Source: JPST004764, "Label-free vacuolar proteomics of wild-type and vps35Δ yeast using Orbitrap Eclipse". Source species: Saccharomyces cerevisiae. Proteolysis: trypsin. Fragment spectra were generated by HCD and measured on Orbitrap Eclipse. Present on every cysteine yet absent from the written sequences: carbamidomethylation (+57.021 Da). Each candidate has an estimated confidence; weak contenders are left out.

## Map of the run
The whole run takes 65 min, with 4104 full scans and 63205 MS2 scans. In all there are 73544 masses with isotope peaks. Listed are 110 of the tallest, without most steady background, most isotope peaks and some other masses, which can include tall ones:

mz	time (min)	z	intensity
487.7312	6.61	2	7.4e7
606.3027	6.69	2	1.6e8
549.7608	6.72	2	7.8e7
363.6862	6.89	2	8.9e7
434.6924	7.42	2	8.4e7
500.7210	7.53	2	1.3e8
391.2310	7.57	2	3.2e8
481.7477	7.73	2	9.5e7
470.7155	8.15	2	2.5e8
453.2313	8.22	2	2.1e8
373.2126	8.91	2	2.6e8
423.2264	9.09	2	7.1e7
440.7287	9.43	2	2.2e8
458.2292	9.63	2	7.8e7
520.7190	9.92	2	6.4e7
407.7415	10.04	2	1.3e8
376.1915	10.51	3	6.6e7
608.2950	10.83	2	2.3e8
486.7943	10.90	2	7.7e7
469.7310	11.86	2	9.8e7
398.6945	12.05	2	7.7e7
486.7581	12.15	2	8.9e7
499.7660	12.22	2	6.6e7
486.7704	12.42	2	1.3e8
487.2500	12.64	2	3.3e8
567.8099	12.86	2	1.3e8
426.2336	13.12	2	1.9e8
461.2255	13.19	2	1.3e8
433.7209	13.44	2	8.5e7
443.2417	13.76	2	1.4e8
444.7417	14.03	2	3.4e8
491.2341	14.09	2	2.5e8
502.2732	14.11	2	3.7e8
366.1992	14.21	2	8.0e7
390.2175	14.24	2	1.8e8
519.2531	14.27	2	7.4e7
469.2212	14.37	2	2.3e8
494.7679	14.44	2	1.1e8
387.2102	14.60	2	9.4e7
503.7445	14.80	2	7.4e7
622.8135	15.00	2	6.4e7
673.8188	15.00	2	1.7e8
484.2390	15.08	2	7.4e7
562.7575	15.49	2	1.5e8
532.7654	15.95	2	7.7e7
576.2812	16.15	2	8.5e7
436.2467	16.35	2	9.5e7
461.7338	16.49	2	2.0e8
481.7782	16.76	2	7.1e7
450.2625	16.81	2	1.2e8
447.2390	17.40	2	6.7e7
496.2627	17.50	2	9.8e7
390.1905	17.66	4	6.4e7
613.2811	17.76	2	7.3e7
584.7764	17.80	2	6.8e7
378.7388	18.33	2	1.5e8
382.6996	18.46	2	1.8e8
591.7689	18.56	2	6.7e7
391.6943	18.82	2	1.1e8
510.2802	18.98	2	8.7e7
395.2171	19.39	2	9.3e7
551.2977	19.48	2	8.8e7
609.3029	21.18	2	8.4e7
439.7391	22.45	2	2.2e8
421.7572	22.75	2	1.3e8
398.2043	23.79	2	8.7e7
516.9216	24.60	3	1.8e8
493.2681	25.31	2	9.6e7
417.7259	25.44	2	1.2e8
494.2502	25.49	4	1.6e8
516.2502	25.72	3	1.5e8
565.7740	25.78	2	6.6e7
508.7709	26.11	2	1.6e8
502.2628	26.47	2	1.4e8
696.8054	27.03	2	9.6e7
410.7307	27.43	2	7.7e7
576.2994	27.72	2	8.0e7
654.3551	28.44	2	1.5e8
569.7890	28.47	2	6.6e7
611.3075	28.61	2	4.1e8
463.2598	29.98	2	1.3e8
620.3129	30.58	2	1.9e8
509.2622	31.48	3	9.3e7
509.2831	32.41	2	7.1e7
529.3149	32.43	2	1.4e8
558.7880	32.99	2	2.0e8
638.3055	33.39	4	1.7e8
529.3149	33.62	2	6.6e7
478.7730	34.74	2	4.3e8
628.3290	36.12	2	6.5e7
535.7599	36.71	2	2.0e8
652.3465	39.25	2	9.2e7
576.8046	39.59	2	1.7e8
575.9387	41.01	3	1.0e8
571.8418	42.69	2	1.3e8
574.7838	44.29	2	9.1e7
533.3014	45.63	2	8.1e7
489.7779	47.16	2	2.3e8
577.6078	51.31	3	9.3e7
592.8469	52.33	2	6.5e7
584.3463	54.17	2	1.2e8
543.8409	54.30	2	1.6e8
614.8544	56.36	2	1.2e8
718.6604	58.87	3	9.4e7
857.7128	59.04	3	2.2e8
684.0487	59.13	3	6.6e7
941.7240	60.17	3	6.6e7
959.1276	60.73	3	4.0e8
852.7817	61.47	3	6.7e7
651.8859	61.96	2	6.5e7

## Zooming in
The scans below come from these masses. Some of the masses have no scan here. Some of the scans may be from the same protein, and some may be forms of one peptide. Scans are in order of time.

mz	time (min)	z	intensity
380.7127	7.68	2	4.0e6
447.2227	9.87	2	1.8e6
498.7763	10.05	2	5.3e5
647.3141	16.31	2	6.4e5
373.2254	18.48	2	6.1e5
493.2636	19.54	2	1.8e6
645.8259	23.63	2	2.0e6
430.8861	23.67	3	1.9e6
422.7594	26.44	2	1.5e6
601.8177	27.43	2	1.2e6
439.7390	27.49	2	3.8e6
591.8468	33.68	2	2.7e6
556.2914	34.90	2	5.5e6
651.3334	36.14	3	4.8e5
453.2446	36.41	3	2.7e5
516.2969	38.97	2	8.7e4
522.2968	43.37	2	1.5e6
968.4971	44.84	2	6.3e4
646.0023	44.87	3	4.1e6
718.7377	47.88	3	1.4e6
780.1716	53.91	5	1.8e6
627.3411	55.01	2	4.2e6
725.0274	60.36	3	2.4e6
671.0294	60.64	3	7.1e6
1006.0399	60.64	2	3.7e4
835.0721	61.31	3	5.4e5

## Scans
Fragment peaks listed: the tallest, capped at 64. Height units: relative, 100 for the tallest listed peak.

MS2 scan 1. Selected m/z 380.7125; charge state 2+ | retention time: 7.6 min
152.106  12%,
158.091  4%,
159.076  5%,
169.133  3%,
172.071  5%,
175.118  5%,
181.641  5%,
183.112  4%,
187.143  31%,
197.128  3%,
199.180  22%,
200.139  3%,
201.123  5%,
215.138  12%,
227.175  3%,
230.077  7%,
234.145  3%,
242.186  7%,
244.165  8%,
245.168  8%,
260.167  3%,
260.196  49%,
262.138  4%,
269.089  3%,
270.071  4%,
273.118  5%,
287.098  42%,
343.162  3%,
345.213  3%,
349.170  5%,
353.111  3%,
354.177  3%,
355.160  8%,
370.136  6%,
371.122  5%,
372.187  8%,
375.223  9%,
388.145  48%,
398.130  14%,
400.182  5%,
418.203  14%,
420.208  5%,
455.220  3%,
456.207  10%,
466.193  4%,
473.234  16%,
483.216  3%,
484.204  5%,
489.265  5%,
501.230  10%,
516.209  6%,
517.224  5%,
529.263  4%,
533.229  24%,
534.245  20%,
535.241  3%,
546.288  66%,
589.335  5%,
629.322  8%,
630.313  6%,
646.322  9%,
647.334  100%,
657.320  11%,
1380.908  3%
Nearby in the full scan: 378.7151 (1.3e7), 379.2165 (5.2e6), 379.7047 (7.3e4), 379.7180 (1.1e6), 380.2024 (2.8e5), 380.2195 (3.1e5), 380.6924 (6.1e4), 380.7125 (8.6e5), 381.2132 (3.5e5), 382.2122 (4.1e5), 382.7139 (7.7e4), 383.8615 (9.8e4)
Interpretation: LTGNDIK
How sure: 99%
Source protein: Serine/threonine-protein kinase TOR1 (TOR1, P35169)
Matched peaks: 260.196 is y2 +IK | 375.223 is y3 +D | 489.265 is y4 +N | 546.288 is y5 +G | 647.334 is y6 +T | 215.138 is b2 +LT | 501.230 is b5 +GND | 242.186 is y2-H2O | 529.263 is y5-NH3 | 629.322 is y6-H2O | 630.313 is y6-NH3 | 197.128 is b2-H2O | 483.216 is b5-H2O | 484.204 is b5-NH3 | 187.143 is a2 | 244.165 is a3 | 473.234 is a5 | 159.076 is int(TG) | 172.071 is int(GN) | 230.077 is int(ND) | 273.118 is int(TGN) | 287.098 is int(GND) | 343.162 is int(NDI) | 388.145 is int(TGND) | 400.182 is int(GNDI)

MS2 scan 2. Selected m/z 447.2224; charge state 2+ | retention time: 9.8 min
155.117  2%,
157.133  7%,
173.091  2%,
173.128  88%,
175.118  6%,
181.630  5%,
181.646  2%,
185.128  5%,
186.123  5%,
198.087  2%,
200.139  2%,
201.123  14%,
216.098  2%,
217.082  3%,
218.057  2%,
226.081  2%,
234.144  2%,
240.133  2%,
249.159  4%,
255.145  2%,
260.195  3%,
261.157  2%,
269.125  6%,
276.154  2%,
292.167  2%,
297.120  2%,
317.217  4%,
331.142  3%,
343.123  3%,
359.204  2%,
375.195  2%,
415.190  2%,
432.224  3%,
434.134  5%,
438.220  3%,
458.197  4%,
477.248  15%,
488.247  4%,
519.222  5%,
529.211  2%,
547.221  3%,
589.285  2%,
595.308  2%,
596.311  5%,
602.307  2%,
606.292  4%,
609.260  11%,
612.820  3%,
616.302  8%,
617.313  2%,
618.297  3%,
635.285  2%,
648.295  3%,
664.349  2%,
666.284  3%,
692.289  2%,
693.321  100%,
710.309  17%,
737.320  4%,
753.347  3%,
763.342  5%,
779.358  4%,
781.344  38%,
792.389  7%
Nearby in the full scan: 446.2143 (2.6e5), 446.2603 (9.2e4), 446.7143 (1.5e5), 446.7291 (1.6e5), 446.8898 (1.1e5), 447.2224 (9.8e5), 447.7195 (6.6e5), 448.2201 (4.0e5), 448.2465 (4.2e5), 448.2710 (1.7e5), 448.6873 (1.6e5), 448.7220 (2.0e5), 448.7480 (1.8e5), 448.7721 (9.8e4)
Interpretation: TVSECGLK
How sure: 99%
Source protein: UV excision repair protein RAD23 (RAD23, P32628)
Matched peaks: 260.195 is y2 +LK | 317.217 is y3 +G | 477.248 is y4 +C | 606.292 is y5 +E | 693.321 is y6 +S | 792.389 is y7 +V | 201.123 is b2 +TV | 173.128 is a2 | 438.220 is parent-H2O²⁺ | 217.082 is int(SE) | 218.057 is int(CG) | 331.142 is int(CGL) | 434.134 is int(SECG)

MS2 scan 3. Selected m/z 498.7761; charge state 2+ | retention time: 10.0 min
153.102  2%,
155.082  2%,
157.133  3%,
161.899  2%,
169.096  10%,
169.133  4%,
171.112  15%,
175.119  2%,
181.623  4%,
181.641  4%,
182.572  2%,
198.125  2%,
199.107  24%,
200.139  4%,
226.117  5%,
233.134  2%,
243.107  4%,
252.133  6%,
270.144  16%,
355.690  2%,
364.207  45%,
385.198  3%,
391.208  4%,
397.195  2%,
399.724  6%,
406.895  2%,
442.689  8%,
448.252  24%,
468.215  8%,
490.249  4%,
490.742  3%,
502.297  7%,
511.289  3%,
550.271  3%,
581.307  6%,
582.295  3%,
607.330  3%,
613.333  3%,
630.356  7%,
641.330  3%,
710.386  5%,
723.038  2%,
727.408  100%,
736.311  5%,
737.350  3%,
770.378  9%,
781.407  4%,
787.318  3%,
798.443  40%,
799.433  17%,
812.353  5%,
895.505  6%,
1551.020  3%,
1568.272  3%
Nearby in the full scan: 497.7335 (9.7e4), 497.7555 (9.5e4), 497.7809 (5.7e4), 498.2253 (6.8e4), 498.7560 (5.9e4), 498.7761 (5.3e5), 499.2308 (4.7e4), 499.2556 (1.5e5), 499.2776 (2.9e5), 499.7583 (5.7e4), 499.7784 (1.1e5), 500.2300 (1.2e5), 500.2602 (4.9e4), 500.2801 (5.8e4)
Interpretation: TPAPQNQIK
How sure: 99%
Source protein: Vesicle-associated membrane protein-associated protein SCS2 (SCS2, P40075)
Matched peaks: 502.297 is y4 | 630.356 is y5 +Q | 727.408 is y6 +P | 364.207 is y6²⁺ | 798.443 is y7 +A | 399.724 is y7²⁺ | 895.505 is y8 +P | 448.252 is y8²⁺ | 199.107 is b2 +TP | 270.144 is b3 +A | 737.350 is b7 | 613.333 is y5-NH3 | 710.386 is y6-NH3 | 355.690 is y6-NH3²⁺ | 391.208 is y7-NH3²⁺ | 252.133 is b3-H2O | 171.112 is a2 | 169.096 is int(PA) | 198.125 is int(PQ-CO) | 226.117 is int(PQ) | 243.107 is int(QN) | 468.215 is int(PQNQ)

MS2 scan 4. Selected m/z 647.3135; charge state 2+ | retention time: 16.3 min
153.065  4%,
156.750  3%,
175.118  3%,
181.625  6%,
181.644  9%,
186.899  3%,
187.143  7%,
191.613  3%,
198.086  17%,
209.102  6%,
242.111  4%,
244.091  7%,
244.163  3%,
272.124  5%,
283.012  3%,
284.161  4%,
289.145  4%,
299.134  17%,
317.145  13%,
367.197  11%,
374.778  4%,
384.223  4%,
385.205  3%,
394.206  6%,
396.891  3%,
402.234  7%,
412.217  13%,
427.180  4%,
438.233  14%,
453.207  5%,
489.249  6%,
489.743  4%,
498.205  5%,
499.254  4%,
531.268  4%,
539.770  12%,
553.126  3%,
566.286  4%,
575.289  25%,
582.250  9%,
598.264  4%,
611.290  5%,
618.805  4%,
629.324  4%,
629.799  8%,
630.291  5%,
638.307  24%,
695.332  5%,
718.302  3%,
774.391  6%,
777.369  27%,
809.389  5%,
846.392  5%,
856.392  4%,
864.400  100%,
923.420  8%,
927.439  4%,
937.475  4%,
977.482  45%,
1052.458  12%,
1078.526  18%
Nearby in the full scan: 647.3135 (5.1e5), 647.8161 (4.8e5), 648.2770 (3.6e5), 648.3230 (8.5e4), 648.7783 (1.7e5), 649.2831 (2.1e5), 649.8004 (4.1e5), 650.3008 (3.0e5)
Interpretation: GSATLSMAHAGYK
How sure: 99%
Source protein: Malate dehydrogenase, cytoplasmic (MDH2, P22133)
Matched peaks: 367.197 is y3 +GYK | 438.233 is y4 +A | 575.289 is y5 +H | 777.369 is y7 +MA | 864.400 is y8 +S | 977.482 is y9 +L | 489.249 is y9²⁺ | 1078.526 is y10 +T | 539.770 is y10²⁺ | 618.805 is y12²⁺ +SA | 317.145 is b4 | 856.392 is b9 | 927.439 is b10 +A | 846.392 is y8-H2O | 566.286 is y11-H2O²⁺ | 198.086 is b3-H2O | 299.134 is b4-H2O | 412.217 is b5-H2O | 499.254 is b6-H2O | 630.291 is b7-H2O | 638.307 is parent-H2O²⁺ | 209.102 is int(AH)
Probable second peptide in the scan: DQENNIEYDR [z=2] - 175.118 is y1 | 244.091 is b2 | 453.207 is y3 | 582.250 is y4 | 695.332 is y5 | 923.420 is y7 | 1052.458 is y8

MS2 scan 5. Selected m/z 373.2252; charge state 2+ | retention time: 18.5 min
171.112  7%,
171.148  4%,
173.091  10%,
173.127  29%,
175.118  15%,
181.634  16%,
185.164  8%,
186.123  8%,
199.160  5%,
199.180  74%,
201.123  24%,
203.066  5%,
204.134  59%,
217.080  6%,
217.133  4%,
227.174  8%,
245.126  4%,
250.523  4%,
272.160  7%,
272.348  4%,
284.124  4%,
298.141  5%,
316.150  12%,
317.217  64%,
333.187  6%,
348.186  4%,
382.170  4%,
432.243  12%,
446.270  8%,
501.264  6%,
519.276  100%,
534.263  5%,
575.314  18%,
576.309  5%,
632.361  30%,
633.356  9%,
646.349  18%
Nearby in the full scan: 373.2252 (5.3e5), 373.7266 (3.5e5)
Interpretation: LISDLGK
How sure: 50%
Lower-ranked matches: LLSDLGK 50%
Mass alone cannot separate the I and L versions.
Source protein: Serine/threonine-protein kinase TOR1 (TOR1, P35169) (or a close relative)
Matched peaks, taking the likeliest candidate: 204.134 is y2 +GK | 317.217 is y3 +L | 432.243 is y4 +D | 519.276 is y5 +S | 632.361 is y6 +I | 227.174 is b2 +LI | 186.123 is y2-H2O | 501.264 is y5-H2O | 199.180 is a2 | 171.112 is int(LG) | 173.127 is int(IS-CO) | 201.123 is int(IS) | 203.066 is int(SD) | 298.141 is int(ISD-H2O) | 316.150 is int(ISD)

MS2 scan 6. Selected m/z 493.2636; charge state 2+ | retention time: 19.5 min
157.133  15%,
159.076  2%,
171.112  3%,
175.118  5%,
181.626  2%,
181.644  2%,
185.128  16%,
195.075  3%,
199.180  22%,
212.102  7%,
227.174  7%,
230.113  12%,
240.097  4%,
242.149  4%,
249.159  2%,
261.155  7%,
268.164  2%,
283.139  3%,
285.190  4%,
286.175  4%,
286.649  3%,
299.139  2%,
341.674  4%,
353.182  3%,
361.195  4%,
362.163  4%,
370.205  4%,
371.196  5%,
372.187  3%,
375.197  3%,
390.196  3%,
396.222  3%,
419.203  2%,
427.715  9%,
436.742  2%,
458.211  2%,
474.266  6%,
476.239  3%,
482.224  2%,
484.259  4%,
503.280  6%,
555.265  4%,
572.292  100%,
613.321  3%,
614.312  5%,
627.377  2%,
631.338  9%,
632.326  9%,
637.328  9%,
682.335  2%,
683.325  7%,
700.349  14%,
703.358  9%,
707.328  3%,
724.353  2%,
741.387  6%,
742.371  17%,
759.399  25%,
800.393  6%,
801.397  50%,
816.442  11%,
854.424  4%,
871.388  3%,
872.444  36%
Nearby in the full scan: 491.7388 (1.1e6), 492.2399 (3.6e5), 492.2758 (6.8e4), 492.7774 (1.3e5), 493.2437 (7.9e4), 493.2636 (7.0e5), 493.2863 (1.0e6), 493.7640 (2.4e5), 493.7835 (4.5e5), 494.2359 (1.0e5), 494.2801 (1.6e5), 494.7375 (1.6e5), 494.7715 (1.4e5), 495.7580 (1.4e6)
Interpretation: IATQPNWR
How sure: 99%
Source protein: Serine/threonine-protein kinase TOR1 (TOR1, P35169)
Matched peaks: 175.118 is y1 +R | 361.195 is y2 +W | 572.292 is y4 +PN | 286.649 is y4²⁺ | 700.349 is y5 +Q | 801.397 is y6 +T | 185.128 is b2 +IA | 286.175 is b3 +T | 458.211 is y3-NH3 | 555.265 is y4-NH3 | 683.325 is y5-NH3 | 854.424 is y7-H2O | 427.715 is y7-H2O²⁺ | 268.164 is b3-H2O | 396.222 is b4-H2O | 157.133 is a2 | 484.259 is parent-H2O²⁺ | 212.102 is int(PN) | 230.113 is int(TQ)

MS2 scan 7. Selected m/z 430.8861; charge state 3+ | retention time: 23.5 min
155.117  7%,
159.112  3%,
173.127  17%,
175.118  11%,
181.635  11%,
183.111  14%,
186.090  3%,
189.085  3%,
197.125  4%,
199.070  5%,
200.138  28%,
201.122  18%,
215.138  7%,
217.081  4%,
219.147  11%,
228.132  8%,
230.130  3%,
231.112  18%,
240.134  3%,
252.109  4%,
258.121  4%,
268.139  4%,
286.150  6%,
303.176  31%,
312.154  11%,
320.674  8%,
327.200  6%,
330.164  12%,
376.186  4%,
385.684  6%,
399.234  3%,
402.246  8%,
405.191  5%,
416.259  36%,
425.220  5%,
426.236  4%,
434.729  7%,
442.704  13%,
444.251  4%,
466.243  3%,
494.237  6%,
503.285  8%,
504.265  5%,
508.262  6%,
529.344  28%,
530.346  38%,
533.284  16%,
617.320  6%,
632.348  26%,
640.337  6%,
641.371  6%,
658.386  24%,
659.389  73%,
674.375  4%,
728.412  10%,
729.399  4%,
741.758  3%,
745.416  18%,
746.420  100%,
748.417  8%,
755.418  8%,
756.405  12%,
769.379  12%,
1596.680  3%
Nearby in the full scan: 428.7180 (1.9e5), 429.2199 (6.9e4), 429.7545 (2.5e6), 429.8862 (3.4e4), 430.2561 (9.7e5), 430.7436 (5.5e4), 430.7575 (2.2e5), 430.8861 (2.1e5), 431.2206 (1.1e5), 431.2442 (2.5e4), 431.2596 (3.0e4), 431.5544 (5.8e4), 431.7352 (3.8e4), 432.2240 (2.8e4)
Interpretation: QFFVEHNIEK
How sure: 90%
Source protein: Serine/threonine-protein kinase TOR1 (TOR1, P35169)
Matched peaks: 503.285 is y4 | 640.337 is y5 +H | 320.674 is y5²⁺ | 769.379 is y6 +E | 434.729 is y7²⁺ +V | 508.262 is b8²⁺ | 376.186 is y6-H2O²⁺ | 258.121 is b2-H2O | 405.191 is b3-H2O | 504.265 is b4-H2O | 385.684 is b6-H2O²⁺ | 442.704 is b7-H2O²⁺ | 425.220 is parent-NH3³⁺

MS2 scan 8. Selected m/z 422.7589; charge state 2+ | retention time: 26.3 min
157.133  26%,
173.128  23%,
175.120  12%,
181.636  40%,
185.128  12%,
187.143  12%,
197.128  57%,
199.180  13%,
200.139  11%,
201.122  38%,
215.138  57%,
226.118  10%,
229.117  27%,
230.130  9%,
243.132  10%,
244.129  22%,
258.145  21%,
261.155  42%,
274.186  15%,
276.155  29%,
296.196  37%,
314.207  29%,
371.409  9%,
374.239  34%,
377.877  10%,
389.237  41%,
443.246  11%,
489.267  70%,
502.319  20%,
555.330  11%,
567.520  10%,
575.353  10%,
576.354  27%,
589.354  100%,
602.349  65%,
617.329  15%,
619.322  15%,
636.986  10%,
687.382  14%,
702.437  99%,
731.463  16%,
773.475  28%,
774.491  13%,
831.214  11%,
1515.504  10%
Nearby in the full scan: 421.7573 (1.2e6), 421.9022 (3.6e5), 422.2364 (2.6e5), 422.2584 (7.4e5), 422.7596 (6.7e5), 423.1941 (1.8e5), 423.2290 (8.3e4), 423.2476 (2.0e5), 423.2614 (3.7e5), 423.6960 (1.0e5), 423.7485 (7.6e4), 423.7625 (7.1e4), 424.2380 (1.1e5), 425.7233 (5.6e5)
Interpretation: AALSIIEK
How sure: 99%
Source protein: Serine/threonine-protein kinase TOR1 (TOR1, P35169) (or a close relative)
Matched peaks: 276.155 is y2 +EK | 389.237 is y3 +I | 502.319 is y4 +I | 589.354 is y5 +S | 702.437 is y6 +L | 773.475 is y7 +A | 258.145 is y2-H2O | 296.196 is int(LSI-H2O) | 314.207 is int(LSI) | 443.246 is int(SIIE)

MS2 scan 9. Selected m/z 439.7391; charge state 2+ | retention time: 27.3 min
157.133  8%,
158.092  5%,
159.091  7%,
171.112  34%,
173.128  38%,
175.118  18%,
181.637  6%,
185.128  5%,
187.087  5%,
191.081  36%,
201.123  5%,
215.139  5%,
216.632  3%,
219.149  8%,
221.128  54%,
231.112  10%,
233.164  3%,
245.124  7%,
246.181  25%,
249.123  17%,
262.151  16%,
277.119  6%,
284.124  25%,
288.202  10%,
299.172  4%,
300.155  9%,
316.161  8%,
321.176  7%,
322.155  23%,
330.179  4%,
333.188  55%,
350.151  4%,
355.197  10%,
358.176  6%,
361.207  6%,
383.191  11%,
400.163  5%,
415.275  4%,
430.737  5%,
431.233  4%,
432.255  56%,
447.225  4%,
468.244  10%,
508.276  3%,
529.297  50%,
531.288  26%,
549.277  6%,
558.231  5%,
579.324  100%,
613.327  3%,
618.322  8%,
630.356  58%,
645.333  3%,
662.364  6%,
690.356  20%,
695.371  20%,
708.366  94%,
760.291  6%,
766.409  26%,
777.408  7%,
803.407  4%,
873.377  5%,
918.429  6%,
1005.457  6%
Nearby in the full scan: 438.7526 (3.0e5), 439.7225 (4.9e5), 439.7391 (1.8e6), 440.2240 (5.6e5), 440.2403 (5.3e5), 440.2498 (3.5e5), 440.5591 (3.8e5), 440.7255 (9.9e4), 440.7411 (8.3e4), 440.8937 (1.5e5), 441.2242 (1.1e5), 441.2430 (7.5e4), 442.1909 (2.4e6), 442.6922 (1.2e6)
Interpretation: GLEFVASR
How sure: 99%
Source protein: Malate dehydrogenase, cytoplasmic (MDH2, P22133)
Matched peaks: 175.118 is y1 +R | 262.151 is y2 +S | 333.188 is y3 +A | 432.255 is y4 +V | 216.632 is y4²⁺ | 579.324 is y5 +F | 708.366 is y6 +E | 171.112 is b2 +GL | 300.155 is b3 +E | 447.225 is b4 +F | 158.092 is y1-NH3 | 245.124 is y2-NH3 | 316.161 is y3-NH3 | 690.356 is y6-H2O | 430.737 is parent-H2O²⁺ | 249.123 is int(EF-CO) | 277.119 is int(EF)
Probable second peptide in the scan: IANLFSSK [z=2] - 185.128 is b2 | 299.172 is b3 | 321.176 is y3 | 468.244 is y4 | 695.371 is y6 | 766.409 is y7

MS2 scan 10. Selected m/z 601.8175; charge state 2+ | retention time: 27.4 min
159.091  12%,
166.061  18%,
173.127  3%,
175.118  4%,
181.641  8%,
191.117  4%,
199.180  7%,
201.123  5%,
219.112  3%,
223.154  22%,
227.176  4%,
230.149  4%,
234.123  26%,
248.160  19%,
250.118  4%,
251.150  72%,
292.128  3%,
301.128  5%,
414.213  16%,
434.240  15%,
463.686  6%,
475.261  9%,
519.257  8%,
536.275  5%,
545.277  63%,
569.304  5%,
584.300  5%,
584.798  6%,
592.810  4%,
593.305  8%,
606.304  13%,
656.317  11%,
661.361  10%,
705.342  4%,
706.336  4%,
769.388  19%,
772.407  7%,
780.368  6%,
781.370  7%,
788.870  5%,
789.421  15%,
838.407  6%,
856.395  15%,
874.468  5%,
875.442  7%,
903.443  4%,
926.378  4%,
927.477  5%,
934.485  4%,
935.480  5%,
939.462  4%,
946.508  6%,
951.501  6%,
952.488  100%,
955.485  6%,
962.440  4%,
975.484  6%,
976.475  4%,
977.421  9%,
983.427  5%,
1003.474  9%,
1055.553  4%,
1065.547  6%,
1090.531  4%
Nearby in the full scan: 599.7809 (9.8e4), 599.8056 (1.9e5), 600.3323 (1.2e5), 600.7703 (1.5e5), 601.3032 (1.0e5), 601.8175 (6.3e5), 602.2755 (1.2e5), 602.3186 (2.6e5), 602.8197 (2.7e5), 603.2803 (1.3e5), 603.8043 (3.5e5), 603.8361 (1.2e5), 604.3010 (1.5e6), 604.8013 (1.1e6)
Interpretation: LHYQNLWTK
How sure: 99%
Source protein: Serine/threonine-protein kinase TOR1 (TOR1, P35169)
Matched peaks: 248.160 is y2 +TK | 434.240 is y3 +W | 661.361 is y5 +NL | 789.421 is y6 +Q | 952.488 is y7 +Y | 545.277 is y8²⁺ +H | 251.150 is b2 +LH | 414.213 is b3 +Y | 656.317 is b5 +QN | 955.485 is b7 +LW | 230.149 is y2-H2O | 934.485 is y7-H2O | 536.275 is y8-H2O²⁺ | 223.154 is a2 | 927.477 is a7 | 592.810 is parent-H2O²⁺ | 593.305 is parent-NH3²⁺ | 292.128 is int(YQ) | 301.128 is int(HY) | 519.257 is int(YQNL) | 159.091 is Imm-W

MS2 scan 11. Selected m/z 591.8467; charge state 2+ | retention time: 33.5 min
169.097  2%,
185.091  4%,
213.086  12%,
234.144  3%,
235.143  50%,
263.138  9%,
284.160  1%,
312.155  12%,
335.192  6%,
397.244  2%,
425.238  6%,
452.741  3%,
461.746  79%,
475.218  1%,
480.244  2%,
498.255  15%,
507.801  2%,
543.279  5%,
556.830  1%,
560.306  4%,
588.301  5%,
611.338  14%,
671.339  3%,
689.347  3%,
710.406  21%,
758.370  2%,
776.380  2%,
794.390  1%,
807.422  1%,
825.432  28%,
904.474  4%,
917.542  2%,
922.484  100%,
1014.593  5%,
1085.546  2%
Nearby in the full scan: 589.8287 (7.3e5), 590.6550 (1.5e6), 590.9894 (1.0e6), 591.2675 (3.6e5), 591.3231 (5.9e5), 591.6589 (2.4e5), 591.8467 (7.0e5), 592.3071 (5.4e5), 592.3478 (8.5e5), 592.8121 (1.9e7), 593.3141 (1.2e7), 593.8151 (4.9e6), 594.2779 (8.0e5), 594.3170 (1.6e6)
Interpretation: APPPVVYAQLK
How sure: 60%
Source protein: Serine/threonine-protein kinase TOR1 (TOR1, P35169), if the peptide is right
Matched peaks: 917.542 is y8 | 1014.593 is y9 +P | 507.801 is y9²⁺ | 169.097 is b2 +AP

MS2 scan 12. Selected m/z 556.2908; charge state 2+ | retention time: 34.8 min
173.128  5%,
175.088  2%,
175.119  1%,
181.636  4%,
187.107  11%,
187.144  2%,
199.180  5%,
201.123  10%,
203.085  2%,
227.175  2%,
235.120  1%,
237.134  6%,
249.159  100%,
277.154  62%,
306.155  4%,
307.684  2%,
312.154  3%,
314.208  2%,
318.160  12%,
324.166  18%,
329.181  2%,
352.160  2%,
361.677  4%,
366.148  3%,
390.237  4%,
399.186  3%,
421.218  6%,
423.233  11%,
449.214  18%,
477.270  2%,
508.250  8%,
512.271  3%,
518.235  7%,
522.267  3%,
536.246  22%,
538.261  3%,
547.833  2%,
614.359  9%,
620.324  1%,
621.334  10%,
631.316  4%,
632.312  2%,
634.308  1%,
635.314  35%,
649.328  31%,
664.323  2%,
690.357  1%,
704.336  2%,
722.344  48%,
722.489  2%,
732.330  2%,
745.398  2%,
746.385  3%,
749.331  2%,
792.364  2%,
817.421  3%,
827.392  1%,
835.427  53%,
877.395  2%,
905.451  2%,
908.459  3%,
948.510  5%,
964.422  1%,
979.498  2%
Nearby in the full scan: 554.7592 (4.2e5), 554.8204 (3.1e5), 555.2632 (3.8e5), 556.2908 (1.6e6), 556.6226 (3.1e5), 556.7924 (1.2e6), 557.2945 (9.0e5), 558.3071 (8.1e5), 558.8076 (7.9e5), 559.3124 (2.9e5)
Interpretation: YLISPDVHPA
How sure: 99%
Source protein: Vesicle-associated membrane protein-associated protein SCS2 (SCS2, P40075)
Matched peaks: 187.107 is y2 +PA | 324.166 is y3 +H | 423.233 is y4 +V | 538.261 is y5 +D | 635.314 is y6 +P | 318.160 is y6²⁺ | 722.344 is y7 +S | 361.677 is y7²⁺ | 835.427 is y8 +I | 948.510 is y9 +L | 277.154 is b2 +YL | 390.237 is b3 +I | 477.270 is b4 +S | 306.155 is y3-H2O | 704.336 is y7-H2O | 817.421 is y8-H2O | 249.159 is a2 | 173.128 is int(IS-CO) | 199.180 is int(LI-CO) | 201.123 is int(IS) | 227.175 is int(LI) | 235.120 is int(HP) | 237.134 is int(VH) | 312.154 is int(PDV) | 314.208 is int(LIS) | 352.160 is int(DVH) | 399.186 is int(SPDV) | 449.214 is int(PDVH)

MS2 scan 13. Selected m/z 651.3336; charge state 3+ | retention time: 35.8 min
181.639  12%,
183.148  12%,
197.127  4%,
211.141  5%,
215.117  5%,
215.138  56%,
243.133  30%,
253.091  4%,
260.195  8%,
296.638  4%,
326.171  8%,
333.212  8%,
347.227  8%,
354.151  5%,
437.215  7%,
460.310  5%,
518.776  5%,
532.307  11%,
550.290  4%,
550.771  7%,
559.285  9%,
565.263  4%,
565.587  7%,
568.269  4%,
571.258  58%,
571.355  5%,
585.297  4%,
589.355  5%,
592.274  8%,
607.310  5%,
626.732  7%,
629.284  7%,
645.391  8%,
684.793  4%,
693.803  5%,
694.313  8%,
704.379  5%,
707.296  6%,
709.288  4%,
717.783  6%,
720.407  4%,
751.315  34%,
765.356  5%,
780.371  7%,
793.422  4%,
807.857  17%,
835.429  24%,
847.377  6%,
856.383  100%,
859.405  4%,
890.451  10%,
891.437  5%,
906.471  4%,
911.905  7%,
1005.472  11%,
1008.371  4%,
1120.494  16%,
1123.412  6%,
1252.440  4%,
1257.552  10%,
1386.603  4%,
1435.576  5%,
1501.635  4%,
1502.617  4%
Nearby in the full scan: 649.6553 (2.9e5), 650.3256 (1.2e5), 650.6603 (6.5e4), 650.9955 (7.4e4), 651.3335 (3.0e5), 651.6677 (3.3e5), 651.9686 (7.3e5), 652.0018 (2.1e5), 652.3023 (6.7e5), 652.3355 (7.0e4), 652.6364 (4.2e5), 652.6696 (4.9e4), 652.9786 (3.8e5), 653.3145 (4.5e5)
Interpretation: LAHDLGLDPNNM[Oxidation]IAQSVK
How sure: 90%
Source protein: Serine/threonine-protein kinase TOR1 (TOR1, P35169)
Matched peaks: 333.212 is y3 +SVK | 532.307 is y5 +AQ | 645.391 is y6 +I | 906.471 is y8 +NM[Oxidation] | 559.285 is y10²⁺ +PN | 437.215 is b4 | 550.290 is b5 +L | 607.310 is b6 +G | 720.407 is b7 +L | 835.429 is b8 +D | 550.771 is y10-NH3²⁺
Probable second peptide in the scan: LEPIDEHDDGEDELSIK [z=3] - 243.133 is b2 | 260.195 is y2 | 347.227 is y3 | 460.310 is y4 | 589.355 is y5 | 704.379 is y6 | 1005.472 is y9 | 1120.494 is y10 | 1257.552 is y11 | 1386.603 is y12

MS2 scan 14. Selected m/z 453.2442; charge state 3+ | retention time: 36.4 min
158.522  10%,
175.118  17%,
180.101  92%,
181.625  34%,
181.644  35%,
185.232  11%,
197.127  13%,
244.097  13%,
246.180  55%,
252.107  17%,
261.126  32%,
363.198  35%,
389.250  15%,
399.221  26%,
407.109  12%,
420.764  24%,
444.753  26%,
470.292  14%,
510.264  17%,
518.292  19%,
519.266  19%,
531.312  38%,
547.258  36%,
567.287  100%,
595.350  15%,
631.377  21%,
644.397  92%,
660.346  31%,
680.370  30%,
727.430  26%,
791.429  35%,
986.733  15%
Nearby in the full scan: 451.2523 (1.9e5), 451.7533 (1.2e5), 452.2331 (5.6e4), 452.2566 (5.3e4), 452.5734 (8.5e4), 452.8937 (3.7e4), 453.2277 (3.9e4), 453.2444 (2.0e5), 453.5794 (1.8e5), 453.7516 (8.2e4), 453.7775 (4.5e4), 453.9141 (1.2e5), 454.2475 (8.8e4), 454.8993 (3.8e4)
Interpretation: EALNHLIGFTSR
How sure: 90%
Source protein: Serine/threonine-protein kinase TOR1 (TOR1, P35169)
Matched peaks: 175.118 is y1 +R | 363.198 is y3 +TS | 510.264 is y4 +F | 567.287 is y5 +G | 680.370 is y6 +I | 791.429 is b7 | 547.258 is b5-H2O | 660.346 is b6-H2O

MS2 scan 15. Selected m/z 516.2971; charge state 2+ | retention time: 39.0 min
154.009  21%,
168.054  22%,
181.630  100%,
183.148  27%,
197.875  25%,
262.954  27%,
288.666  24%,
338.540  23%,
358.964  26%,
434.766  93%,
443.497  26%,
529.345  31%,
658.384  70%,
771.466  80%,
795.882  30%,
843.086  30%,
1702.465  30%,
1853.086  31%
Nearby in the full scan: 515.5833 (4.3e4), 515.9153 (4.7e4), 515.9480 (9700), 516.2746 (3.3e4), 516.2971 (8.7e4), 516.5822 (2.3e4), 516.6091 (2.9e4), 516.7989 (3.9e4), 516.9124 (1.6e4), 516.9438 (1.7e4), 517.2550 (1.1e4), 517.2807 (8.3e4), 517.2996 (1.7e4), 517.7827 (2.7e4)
Interpretation: YPLELIQR
How sure: 99%
Source protein: Serine/threonine-protein kinase TOR1 (TOR1, P35169)
Matched peaks: 529.345 is y4 | 658.384 is y5 +E | 771.466 is y6 +L | 434.766 is y7²⁺ +P

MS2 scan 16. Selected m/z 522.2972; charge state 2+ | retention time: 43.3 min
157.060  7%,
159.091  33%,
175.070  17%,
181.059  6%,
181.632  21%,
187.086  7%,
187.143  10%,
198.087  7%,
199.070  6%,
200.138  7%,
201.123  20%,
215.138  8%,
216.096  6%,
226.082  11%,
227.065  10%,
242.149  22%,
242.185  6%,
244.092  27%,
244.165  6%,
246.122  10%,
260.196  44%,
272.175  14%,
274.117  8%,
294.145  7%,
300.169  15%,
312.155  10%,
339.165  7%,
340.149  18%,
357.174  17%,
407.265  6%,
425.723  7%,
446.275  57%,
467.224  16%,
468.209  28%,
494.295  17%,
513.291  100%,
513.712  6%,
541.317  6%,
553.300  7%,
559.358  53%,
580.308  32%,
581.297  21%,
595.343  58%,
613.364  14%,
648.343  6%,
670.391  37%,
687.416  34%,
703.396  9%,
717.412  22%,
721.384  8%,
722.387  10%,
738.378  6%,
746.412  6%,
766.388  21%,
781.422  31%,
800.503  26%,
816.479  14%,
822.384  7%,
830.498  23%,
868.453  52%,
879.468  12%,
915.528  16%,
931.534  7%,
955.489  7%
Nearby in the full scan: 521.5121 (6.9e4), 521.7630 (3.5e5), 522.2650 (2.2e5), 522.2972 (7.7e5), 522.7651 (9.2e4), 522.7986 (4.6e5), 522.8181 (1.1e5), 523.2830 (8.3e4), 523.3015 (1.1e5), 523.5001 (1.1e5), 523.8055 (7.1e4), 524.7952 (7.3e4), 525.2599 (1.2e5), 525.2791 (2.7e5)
Interpretation: QDLQIWIK
How sure: 99%
Source protein: Serine/threonine-protein kinase TOR1 (TOR1, P35169)
Matched peaks: 260.196 is y2 +IK | 446.275 is y3 +W | 559.358 is y4 +I | 687.416 is y5 +Q | 800.503 is y6 +L | 915.528 is y7 +D | 244.092 is b2 +QD | 357.174 is b3 +L | 242.185 is y2-H2O | 670.391 is y5-NH3 | 226.082 is b2-H2O | 227.065 is b2-NH3 | 339.165 is b3-H2O | 340.149 is b3-NH3 | 467.224 is b4-H2O | 468.209 is b4-NH3 | 580.308 is b5-H2O | 766.388 is b6-H2O | 879.468 is b7-H2O | 216.096 is a2 | 513.291 is parent-H2O²⁺ | 242.149 is int(LQ) | 272.175 is int(IW-CO) | 300.169 is int(IW) | 159.091 is Imm-W

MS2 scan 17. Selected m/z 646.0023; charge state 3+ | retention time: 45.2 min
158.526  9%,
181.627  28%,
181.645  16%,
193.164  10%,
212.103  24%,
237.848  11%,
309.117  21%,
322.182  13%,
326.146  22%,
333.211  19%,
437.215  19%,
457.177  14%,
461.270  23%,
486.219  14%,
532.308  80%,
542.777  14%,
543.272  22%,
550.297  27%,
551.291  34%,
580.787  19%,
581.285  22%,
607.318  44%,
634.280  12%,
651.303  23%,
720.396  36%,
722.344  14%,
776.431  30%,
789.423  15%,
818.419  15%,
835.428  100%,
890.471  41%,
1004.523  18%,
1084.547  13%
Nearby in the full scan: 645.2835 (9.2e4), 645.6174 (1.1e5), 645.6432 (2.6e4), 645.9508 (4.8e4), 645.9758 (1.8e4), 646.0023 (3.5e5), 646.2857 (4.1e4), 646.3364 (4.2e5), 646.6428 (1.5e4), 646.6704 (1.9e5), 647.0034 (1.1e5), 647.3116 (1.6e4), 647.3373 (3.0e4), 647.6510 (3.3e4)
Compared with scan 13, the neutral mass is about 15.99 Da lighter. The peaks in common include scan 13's b4, b5, b6, b7, b8, y3 and y5. Shifted by that mass, divided by the ion's charge: scan 13's y8 to 890.471, y10²⁺ to 551.291.
Interpretation: LAHDLGLDPNNMIAQSVK
How sure: 99%
Source protein: Serine/threonine-protein kinase TOR1 (TOR1, P35169)
Matched peaks: 333.211 is y3 +SVK | 461.270 is y4 +Q | 532.308 is y5 +A | 776.431 is y7 +MI | 890.471 is y8 +N | 1004.523 is y9 +N | 551.291 is y10²⁺ +P | 322.182 is b3 +LAH | 437.215 is b4 +D | 550.297 is b5 +L | 607.318 is b6 +G | 720.396 is b7 +L | 835.428 is b8 +D | 580.787 is b11²⁺ +PNN | 1084.547 is y10-NH3 | 542.777 is y10-NH3²⁺ | 212.103 is int(PN) | 326.146 is int(PNN) | 581.285 is b11²⁺ isotope

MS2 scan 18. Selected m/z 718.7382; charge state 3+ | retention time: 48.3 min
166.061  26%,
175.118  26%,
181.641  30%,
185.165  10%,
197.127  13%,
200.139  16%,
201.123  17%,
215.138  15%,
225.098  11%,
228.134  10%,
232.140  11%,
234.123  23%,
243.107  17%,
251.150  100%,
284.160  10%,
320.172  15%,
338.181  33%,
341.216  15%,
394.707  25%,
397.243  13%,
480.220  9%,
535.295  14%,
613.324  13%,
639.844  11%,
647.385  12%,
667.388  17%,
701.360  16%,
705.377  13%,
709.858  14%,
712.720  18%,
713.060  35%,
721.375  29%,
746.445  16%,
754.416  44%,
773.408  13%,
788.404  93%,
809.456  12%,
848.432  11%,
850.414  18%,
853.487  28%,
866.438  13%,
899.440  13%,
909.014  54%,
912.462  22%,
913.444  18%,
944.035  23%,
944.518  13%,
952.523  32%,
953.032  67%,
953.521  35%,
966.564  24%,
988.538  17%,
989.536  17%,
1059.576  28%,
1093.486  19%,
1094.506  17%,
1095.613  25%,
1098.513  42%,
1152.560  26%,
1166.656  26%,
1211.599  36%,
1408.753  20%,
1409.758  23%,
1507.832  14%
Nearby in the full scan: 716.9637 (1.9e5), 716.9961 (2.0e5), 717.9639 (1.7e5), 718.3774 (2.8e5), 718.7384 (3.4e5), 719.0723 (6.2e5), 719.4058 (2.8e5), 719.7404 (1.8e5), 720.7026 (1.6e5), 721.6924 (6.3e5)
Interpretation: IHSPVLVNQAELVSHELIR
How sure: 99%
Source protein: Serine/threonine-protein kinase TOR1 (TOR1, P35169)
Matched peaks: 175.118 is y1 +R | 667.388 is y5 | 754.416 is y6 +S | 853.487 is y7 +V | 966.564 is y8 +L | 1095.613 is y9 +E | 1166.656 is y10 +A | 1408.753 is y12 +NQ | 1507.832 is y13 +V | 909.014 is y16²⁺ +PVL | 952.523 is y17²⁺ +S | 251.150 is b2 +IH | 338.181 is b3 +S | 647.385 is b6 +PVL | 746.445 is b7 +V | 988.538 is b9 +NQ | 1059.576 is b10 +A | 944.035 is y17-NH3²⁺ | 320.172 is b3-H2O | 713.060 is parent-NH3³⁺ | 284.160 is int(SPV) | 397.243 is int(SPVL) | 953.032 is y17²⁺ isotope | 989.536 is b9 isotope | 1409.758 is y12 isotope

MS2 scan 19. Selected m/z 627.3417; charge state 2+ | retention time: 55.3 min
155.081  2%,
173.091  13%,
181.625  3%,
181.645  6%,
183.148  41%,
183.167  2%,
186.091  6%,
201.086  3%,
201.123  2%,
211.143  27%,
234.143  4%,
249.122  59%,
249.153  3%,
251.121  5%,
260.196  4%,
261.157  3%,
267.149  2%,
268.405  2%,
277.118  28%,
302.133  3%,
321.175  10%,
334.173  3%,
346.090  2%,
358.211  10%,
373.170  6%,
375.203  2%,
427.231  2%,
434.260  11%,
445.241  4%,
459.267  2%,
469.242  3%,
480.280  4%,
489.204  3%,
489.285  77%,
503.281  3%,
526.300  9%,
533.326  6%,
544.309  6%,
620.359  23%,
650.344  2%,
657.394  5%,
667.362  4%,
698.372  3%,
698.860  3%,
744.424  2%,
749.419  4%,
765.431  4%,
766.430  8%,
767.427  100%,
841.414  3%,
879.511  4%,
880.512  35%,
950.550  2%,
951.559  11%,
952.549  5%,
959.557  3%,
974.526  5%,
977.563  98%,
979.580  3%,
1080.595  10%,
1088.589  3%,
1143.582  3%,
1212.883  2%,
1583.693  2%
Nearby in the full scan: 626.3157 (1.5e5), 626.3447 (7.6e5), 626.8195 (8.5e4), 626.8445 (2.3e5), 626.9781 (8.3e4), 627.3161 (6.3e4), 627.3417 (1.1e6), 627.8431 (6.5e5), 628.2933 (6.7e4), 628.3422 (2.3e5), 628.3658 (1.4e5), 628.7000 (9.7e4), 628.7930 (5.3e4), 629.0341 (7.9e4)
Interpretation: FEPLFSVISSK
How sure: 99%
Source protein: Serine/threonine-protein kinase TOR1 (TOR1, P35169)
Matched peaks: 234.143 is y2 +SK | 321.175 is y3 +S | 434.260 is y4 +I | 533.326 is y5 +V | 620.359 is y6 +S | 767.427 is y7 +F | 880.512 is y8 +L | 977.563 is y9 +P | 489.285 is y9²⁺ | 277.118 is b2 +FE | 749.419 is y7-H2O | 959.557 is y9-H2O | 480.280 is y9-H2O²⁺ | 1088.589 is y10-H2O | 469.242 is b4-H2O | 249.122 is a2 | 183.148 is int(PL-CO) | 201.123 is int(IS) | 211.143 is int(PL) | 261.157 is int(LF) | 334.173 is int(FSV) | 358.211 is int(PLF) | 445.241 is int(PLFS) | 544.309 is int(PLFSV) | 657.394 is int(PLFSVI)

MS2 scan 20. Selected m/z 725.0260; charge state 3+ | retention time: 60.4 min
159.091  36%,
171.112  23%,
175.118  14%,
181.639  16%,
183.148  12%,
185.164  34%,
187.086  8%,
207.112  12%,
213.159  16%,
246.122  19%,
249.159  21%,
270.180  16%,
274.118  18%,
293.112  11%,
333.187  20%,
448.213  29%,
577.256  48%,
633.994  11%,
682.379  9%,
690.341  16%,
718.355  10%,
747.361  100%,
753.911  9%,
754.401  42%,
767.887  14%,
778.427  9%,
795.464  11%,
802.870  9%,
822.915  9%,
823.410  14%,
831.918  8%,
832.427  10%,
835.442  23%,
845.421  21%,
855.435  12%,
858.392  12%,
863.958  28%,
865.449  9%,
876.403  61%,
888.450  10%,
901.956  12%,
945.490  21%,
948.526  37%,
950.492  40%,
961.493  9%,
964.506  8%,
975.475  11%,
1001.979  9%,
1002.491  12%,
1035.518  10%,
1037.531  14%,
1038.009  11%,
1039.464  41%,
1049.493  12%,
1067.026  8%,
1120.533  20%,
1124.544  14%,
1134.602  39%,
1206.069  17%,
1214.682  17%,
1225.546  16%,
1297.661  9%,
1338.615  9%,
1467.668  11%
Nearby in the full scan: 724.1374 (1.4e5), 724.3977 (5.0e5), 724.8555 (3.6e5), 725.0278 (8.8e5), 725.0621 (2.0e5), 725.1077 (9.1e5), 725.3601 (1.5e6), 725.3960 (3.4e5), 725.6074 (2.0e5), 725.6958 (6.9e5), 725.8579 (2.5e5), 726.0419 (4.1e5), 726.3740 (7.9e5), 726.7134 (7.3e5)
Interpretation: VAVLWHELWYEGLEDASR
How sure: 99%
Source protein: Serine/threonine-protein kinase TOR1 (TOR1, P35169)
Matched peaks: 175.118 is y1 +R | 333.187 is y3 +AS | 448.213 is y4 +D | 577.256 is y5 +E | 690.341 is y6 +L | 747.361 is y7 +G | 876.403 is y8 +E | 1039.464 is y9 +Y | 1225.546 is y10 +W | 1338.615 is y11 +L | 1467.668 is y12 +E | 802.870 is y13²⁺ +H | 1001.979 is y16²⁺ +VLW | 171.112 is b2 +VA | 270.180 is b3 +V | 835.442 is b7 | 948.526 is b8 +L | 1134.602 is b9 +W | 1297.661 is b10 +Y | 858.392 is y8-H2O | 185.164 is int(VL-CO) | 213.159 is int(VL) | 293.112 is int(YE) | 159.091 is Imm-W

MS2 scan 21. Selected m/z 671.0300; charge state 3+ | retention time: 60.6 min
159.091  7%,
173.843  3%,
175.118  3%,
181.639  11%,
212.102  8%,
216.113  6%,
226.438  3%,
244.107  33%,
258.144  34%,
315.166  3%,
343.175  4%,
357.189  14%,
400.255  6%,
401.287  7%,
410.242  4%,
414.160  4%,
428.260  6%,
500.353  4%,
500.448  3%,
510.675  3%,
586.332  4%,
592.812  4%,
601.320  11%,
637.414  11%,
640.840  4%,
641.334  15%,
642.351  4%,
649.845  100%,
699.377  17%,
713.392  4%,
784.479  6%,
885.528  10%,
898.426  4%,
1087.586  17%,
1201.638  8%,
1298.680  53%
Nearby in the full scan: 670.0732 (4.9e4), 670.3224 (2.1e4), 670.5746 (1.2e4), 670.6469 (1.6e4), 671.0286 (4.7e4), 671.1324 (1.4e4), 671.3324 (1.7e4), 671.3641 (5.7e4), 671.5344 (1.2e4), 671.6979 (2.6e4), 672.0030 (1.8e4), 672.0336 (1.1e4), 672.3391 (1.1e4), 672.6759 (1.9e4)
Interpretation: SGLLGWVPNSDTFHVLIR
How sure: 99%
Source protein: Serine/threonine-protein kinase TOR1 (TOR1, P35169) (or a close relative)
Matched peaks: 175.118 is y1 +R | 401.287 is y3 +LI | 500.353 is y4 +V | 637.414 is y5 +H | 784.479 is y6 +F | 885.528 is y7 +T | 1087.586 is y9 +SD | 1201.638 is y10 +N | 601.320 is y10²⁺ | 1298.680 is y11 +P | 649.845 is y11²⁺ | 699.377 is y12²⁺ +V | 258.144 is b3 +SGL | 713.392 is b7 | 640.840 is y11-H2O²⁺ | 641.334 is y11-NH3²⁺ | 410.242 is b5-H2O | 212.102 is int(PN) | 216.113 is int(GW-CO) | 244.107 is int(GW) | 343.175 is int(GWV) | 357.189 is int(LGW) | 414.160 is int(PNSD) | 159.091 is Imm-W

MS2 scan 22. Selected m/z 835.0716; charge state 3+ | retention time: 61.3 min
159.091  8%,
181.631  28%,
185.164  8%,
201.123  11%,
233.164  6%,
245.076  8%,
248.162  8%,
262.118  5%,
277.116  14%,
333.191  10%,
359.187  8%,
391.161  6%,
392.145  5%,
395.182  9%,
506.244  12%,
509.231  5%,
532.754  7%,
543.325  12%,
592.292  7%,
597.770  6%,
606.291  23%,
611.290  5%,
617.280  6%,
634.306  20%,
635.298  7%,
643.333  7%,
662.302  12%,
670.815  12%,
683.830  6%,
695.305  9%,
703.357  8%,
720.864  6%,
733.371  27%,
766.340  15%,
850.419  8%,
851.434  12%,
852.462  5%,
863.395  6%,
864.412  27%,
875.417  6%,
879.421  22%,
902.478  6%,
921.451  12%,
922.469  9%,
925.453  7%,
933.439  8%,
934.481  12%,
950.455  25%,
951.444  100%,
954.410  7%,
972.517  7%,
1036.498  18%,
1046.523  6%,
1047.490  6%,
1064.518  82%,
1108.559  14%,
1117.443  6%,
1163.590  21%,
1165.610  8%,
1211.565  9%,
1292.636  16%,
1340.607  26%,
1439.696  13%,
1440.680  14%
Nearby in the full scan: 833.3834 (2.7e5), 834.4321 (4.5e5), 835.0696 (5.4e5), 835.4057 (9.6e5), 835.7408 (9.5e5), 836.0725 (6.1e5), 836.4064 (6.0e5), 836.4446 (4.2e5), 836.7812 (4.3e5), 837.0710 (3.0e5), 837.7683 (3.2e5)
Interpretation: AWHNWALANFEVISMVQEETK
How sure: 99%
Source protein: Serine/threonine-protein kinase TOR1 (TOR1, P35169)
Matched peaks: 248.162 is y2 +TK | 506.244 is y4 +EE | 634.306 is y5 +Q | 733.371 is y6 +V | 864.412 is y7 +M | 951.444 is y8 +S | 1163.590 is y10 +VI | 1292.636 is y11 +E | 395.182 is b3 +AWH | 509.231 is b4 +N | 695.305 is b5 +W | 766.340 is b6 +A | 879.421 is b7 +L | 950.455 is b8 +A | 1064.518 is b9 +N | 532.754 is b9²⁺ | 1211.565 is b10 +F | 606.291 is b10²⁺ | 1340.607 is b11 +E | 670.815 is b11²⁺ | 1439.696 is b12 +V | 359.187 is y3-H2O | 617.280 is y5-NH3 | 1046.523 is y9-H2O | 933.439 is b8-NH3 | 1047.490 is b9-NH3 | 597.770 is b10-NH3²⁺ | 662.302 is b11-NH3²⁺ | 851.434 is a7 | 922.469 is a8 | 201.123 is int(IS) | 262.118 is int(NF) | 277.116 is int(FE) | 391.161 is int(NFE) | 159.091 is Imm-W

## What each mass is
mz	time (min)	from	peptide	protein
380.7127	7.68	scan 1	LTGNDIK	TOR1
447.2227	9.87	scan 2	TVSECGLK	RAD23
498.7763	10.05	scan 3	TPAPQNQIK	SCS2
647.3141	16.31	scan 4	GSATLSMAHAGYK	MDH2
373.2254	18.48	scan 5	LISDLGK (I or L uncertain)	TOR1 (or a close relative)
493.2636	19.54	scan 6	IATQPNWR	TOR1
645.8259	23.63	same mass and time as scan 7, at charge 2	QFFVEHNIEK	TOR1
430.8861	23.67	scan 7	QFFVEHNIEK	TOR1
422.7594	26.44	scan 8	AALSIIEK	TOR1 (or a close relative)
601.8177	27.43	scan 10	LHYQNLWTK	TOR1
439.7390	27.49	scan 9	GLEFVASR	MDH2
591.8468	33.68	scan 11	APPPVVYAQLK (uncertain)	TOR1, if the peptide is right
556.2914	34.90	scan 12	YLISPDVHPA	SCS2
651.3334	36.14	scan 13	LAHDLGLDPNNM[Oxidation]IAQSVK	TOR1
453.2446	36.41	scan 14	EALNHLIGFTSR	TOR1
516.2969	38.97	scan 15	YPLELIQR	TOR1
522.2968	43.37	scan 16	QDLQIWIK	TOR1
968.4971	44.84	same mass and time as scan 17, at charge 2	LAHDLGLDPNNMIAQSVK	TOR1
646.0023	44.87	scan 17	LAHDLGLDPNNMIAQSVK	TOR1
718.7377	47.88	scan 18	IHSPVLVNQAELVSHELIR	TOR1
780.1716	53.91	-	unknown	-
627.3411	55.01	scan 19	FEPLFSVISSK	TOR1
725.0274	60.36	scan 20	VAVLWHELWYEGLEDASR	TOR1
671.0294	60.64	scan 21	SGLLGWVPNSDTFHVLIR	TOR1 (or a close relative)
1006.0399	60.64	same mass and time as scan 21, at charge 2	SGLLGWVPNSDTFHVLIR	TOR1 (or a close relative)
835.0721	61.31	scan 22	AWHNWALANFEVISMVQEETK	TOR1

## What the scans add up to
- Scans 1, 5, 6, 7, 8, 10, 13, 14, 15, 16, 17, 18, 19, 20, 21 and 22: 15 peptides of Serine/threonine-protein kinase TOR1 (TOR1, P35169). These scans cover residues 1564-1572, 1599-1606, 1662-1691, 1720-1727, 1751-1771, 1809-1816, 1897-1903, 1927-1934, 1937-1983, 2093-2103, 2171-2188 and 2429-2435 of its 2470 residues. 3 of the peptides could also come from a close relative. Scan 11 may belong here too.
- Scans 3 and 12: 2 peptides of Vesicle-associated membrane protein-associated protein SCS2 (SCS2, P40075). These scans cover residues 125-134 and 204-212 of its 244 residues.
- Scans 4 and 9: 2 peptides of Malate dehydrogenase, cytoplasmic (MDH2, P22133). These scans cover residues 260-272 and 366-373 of its 377 residues.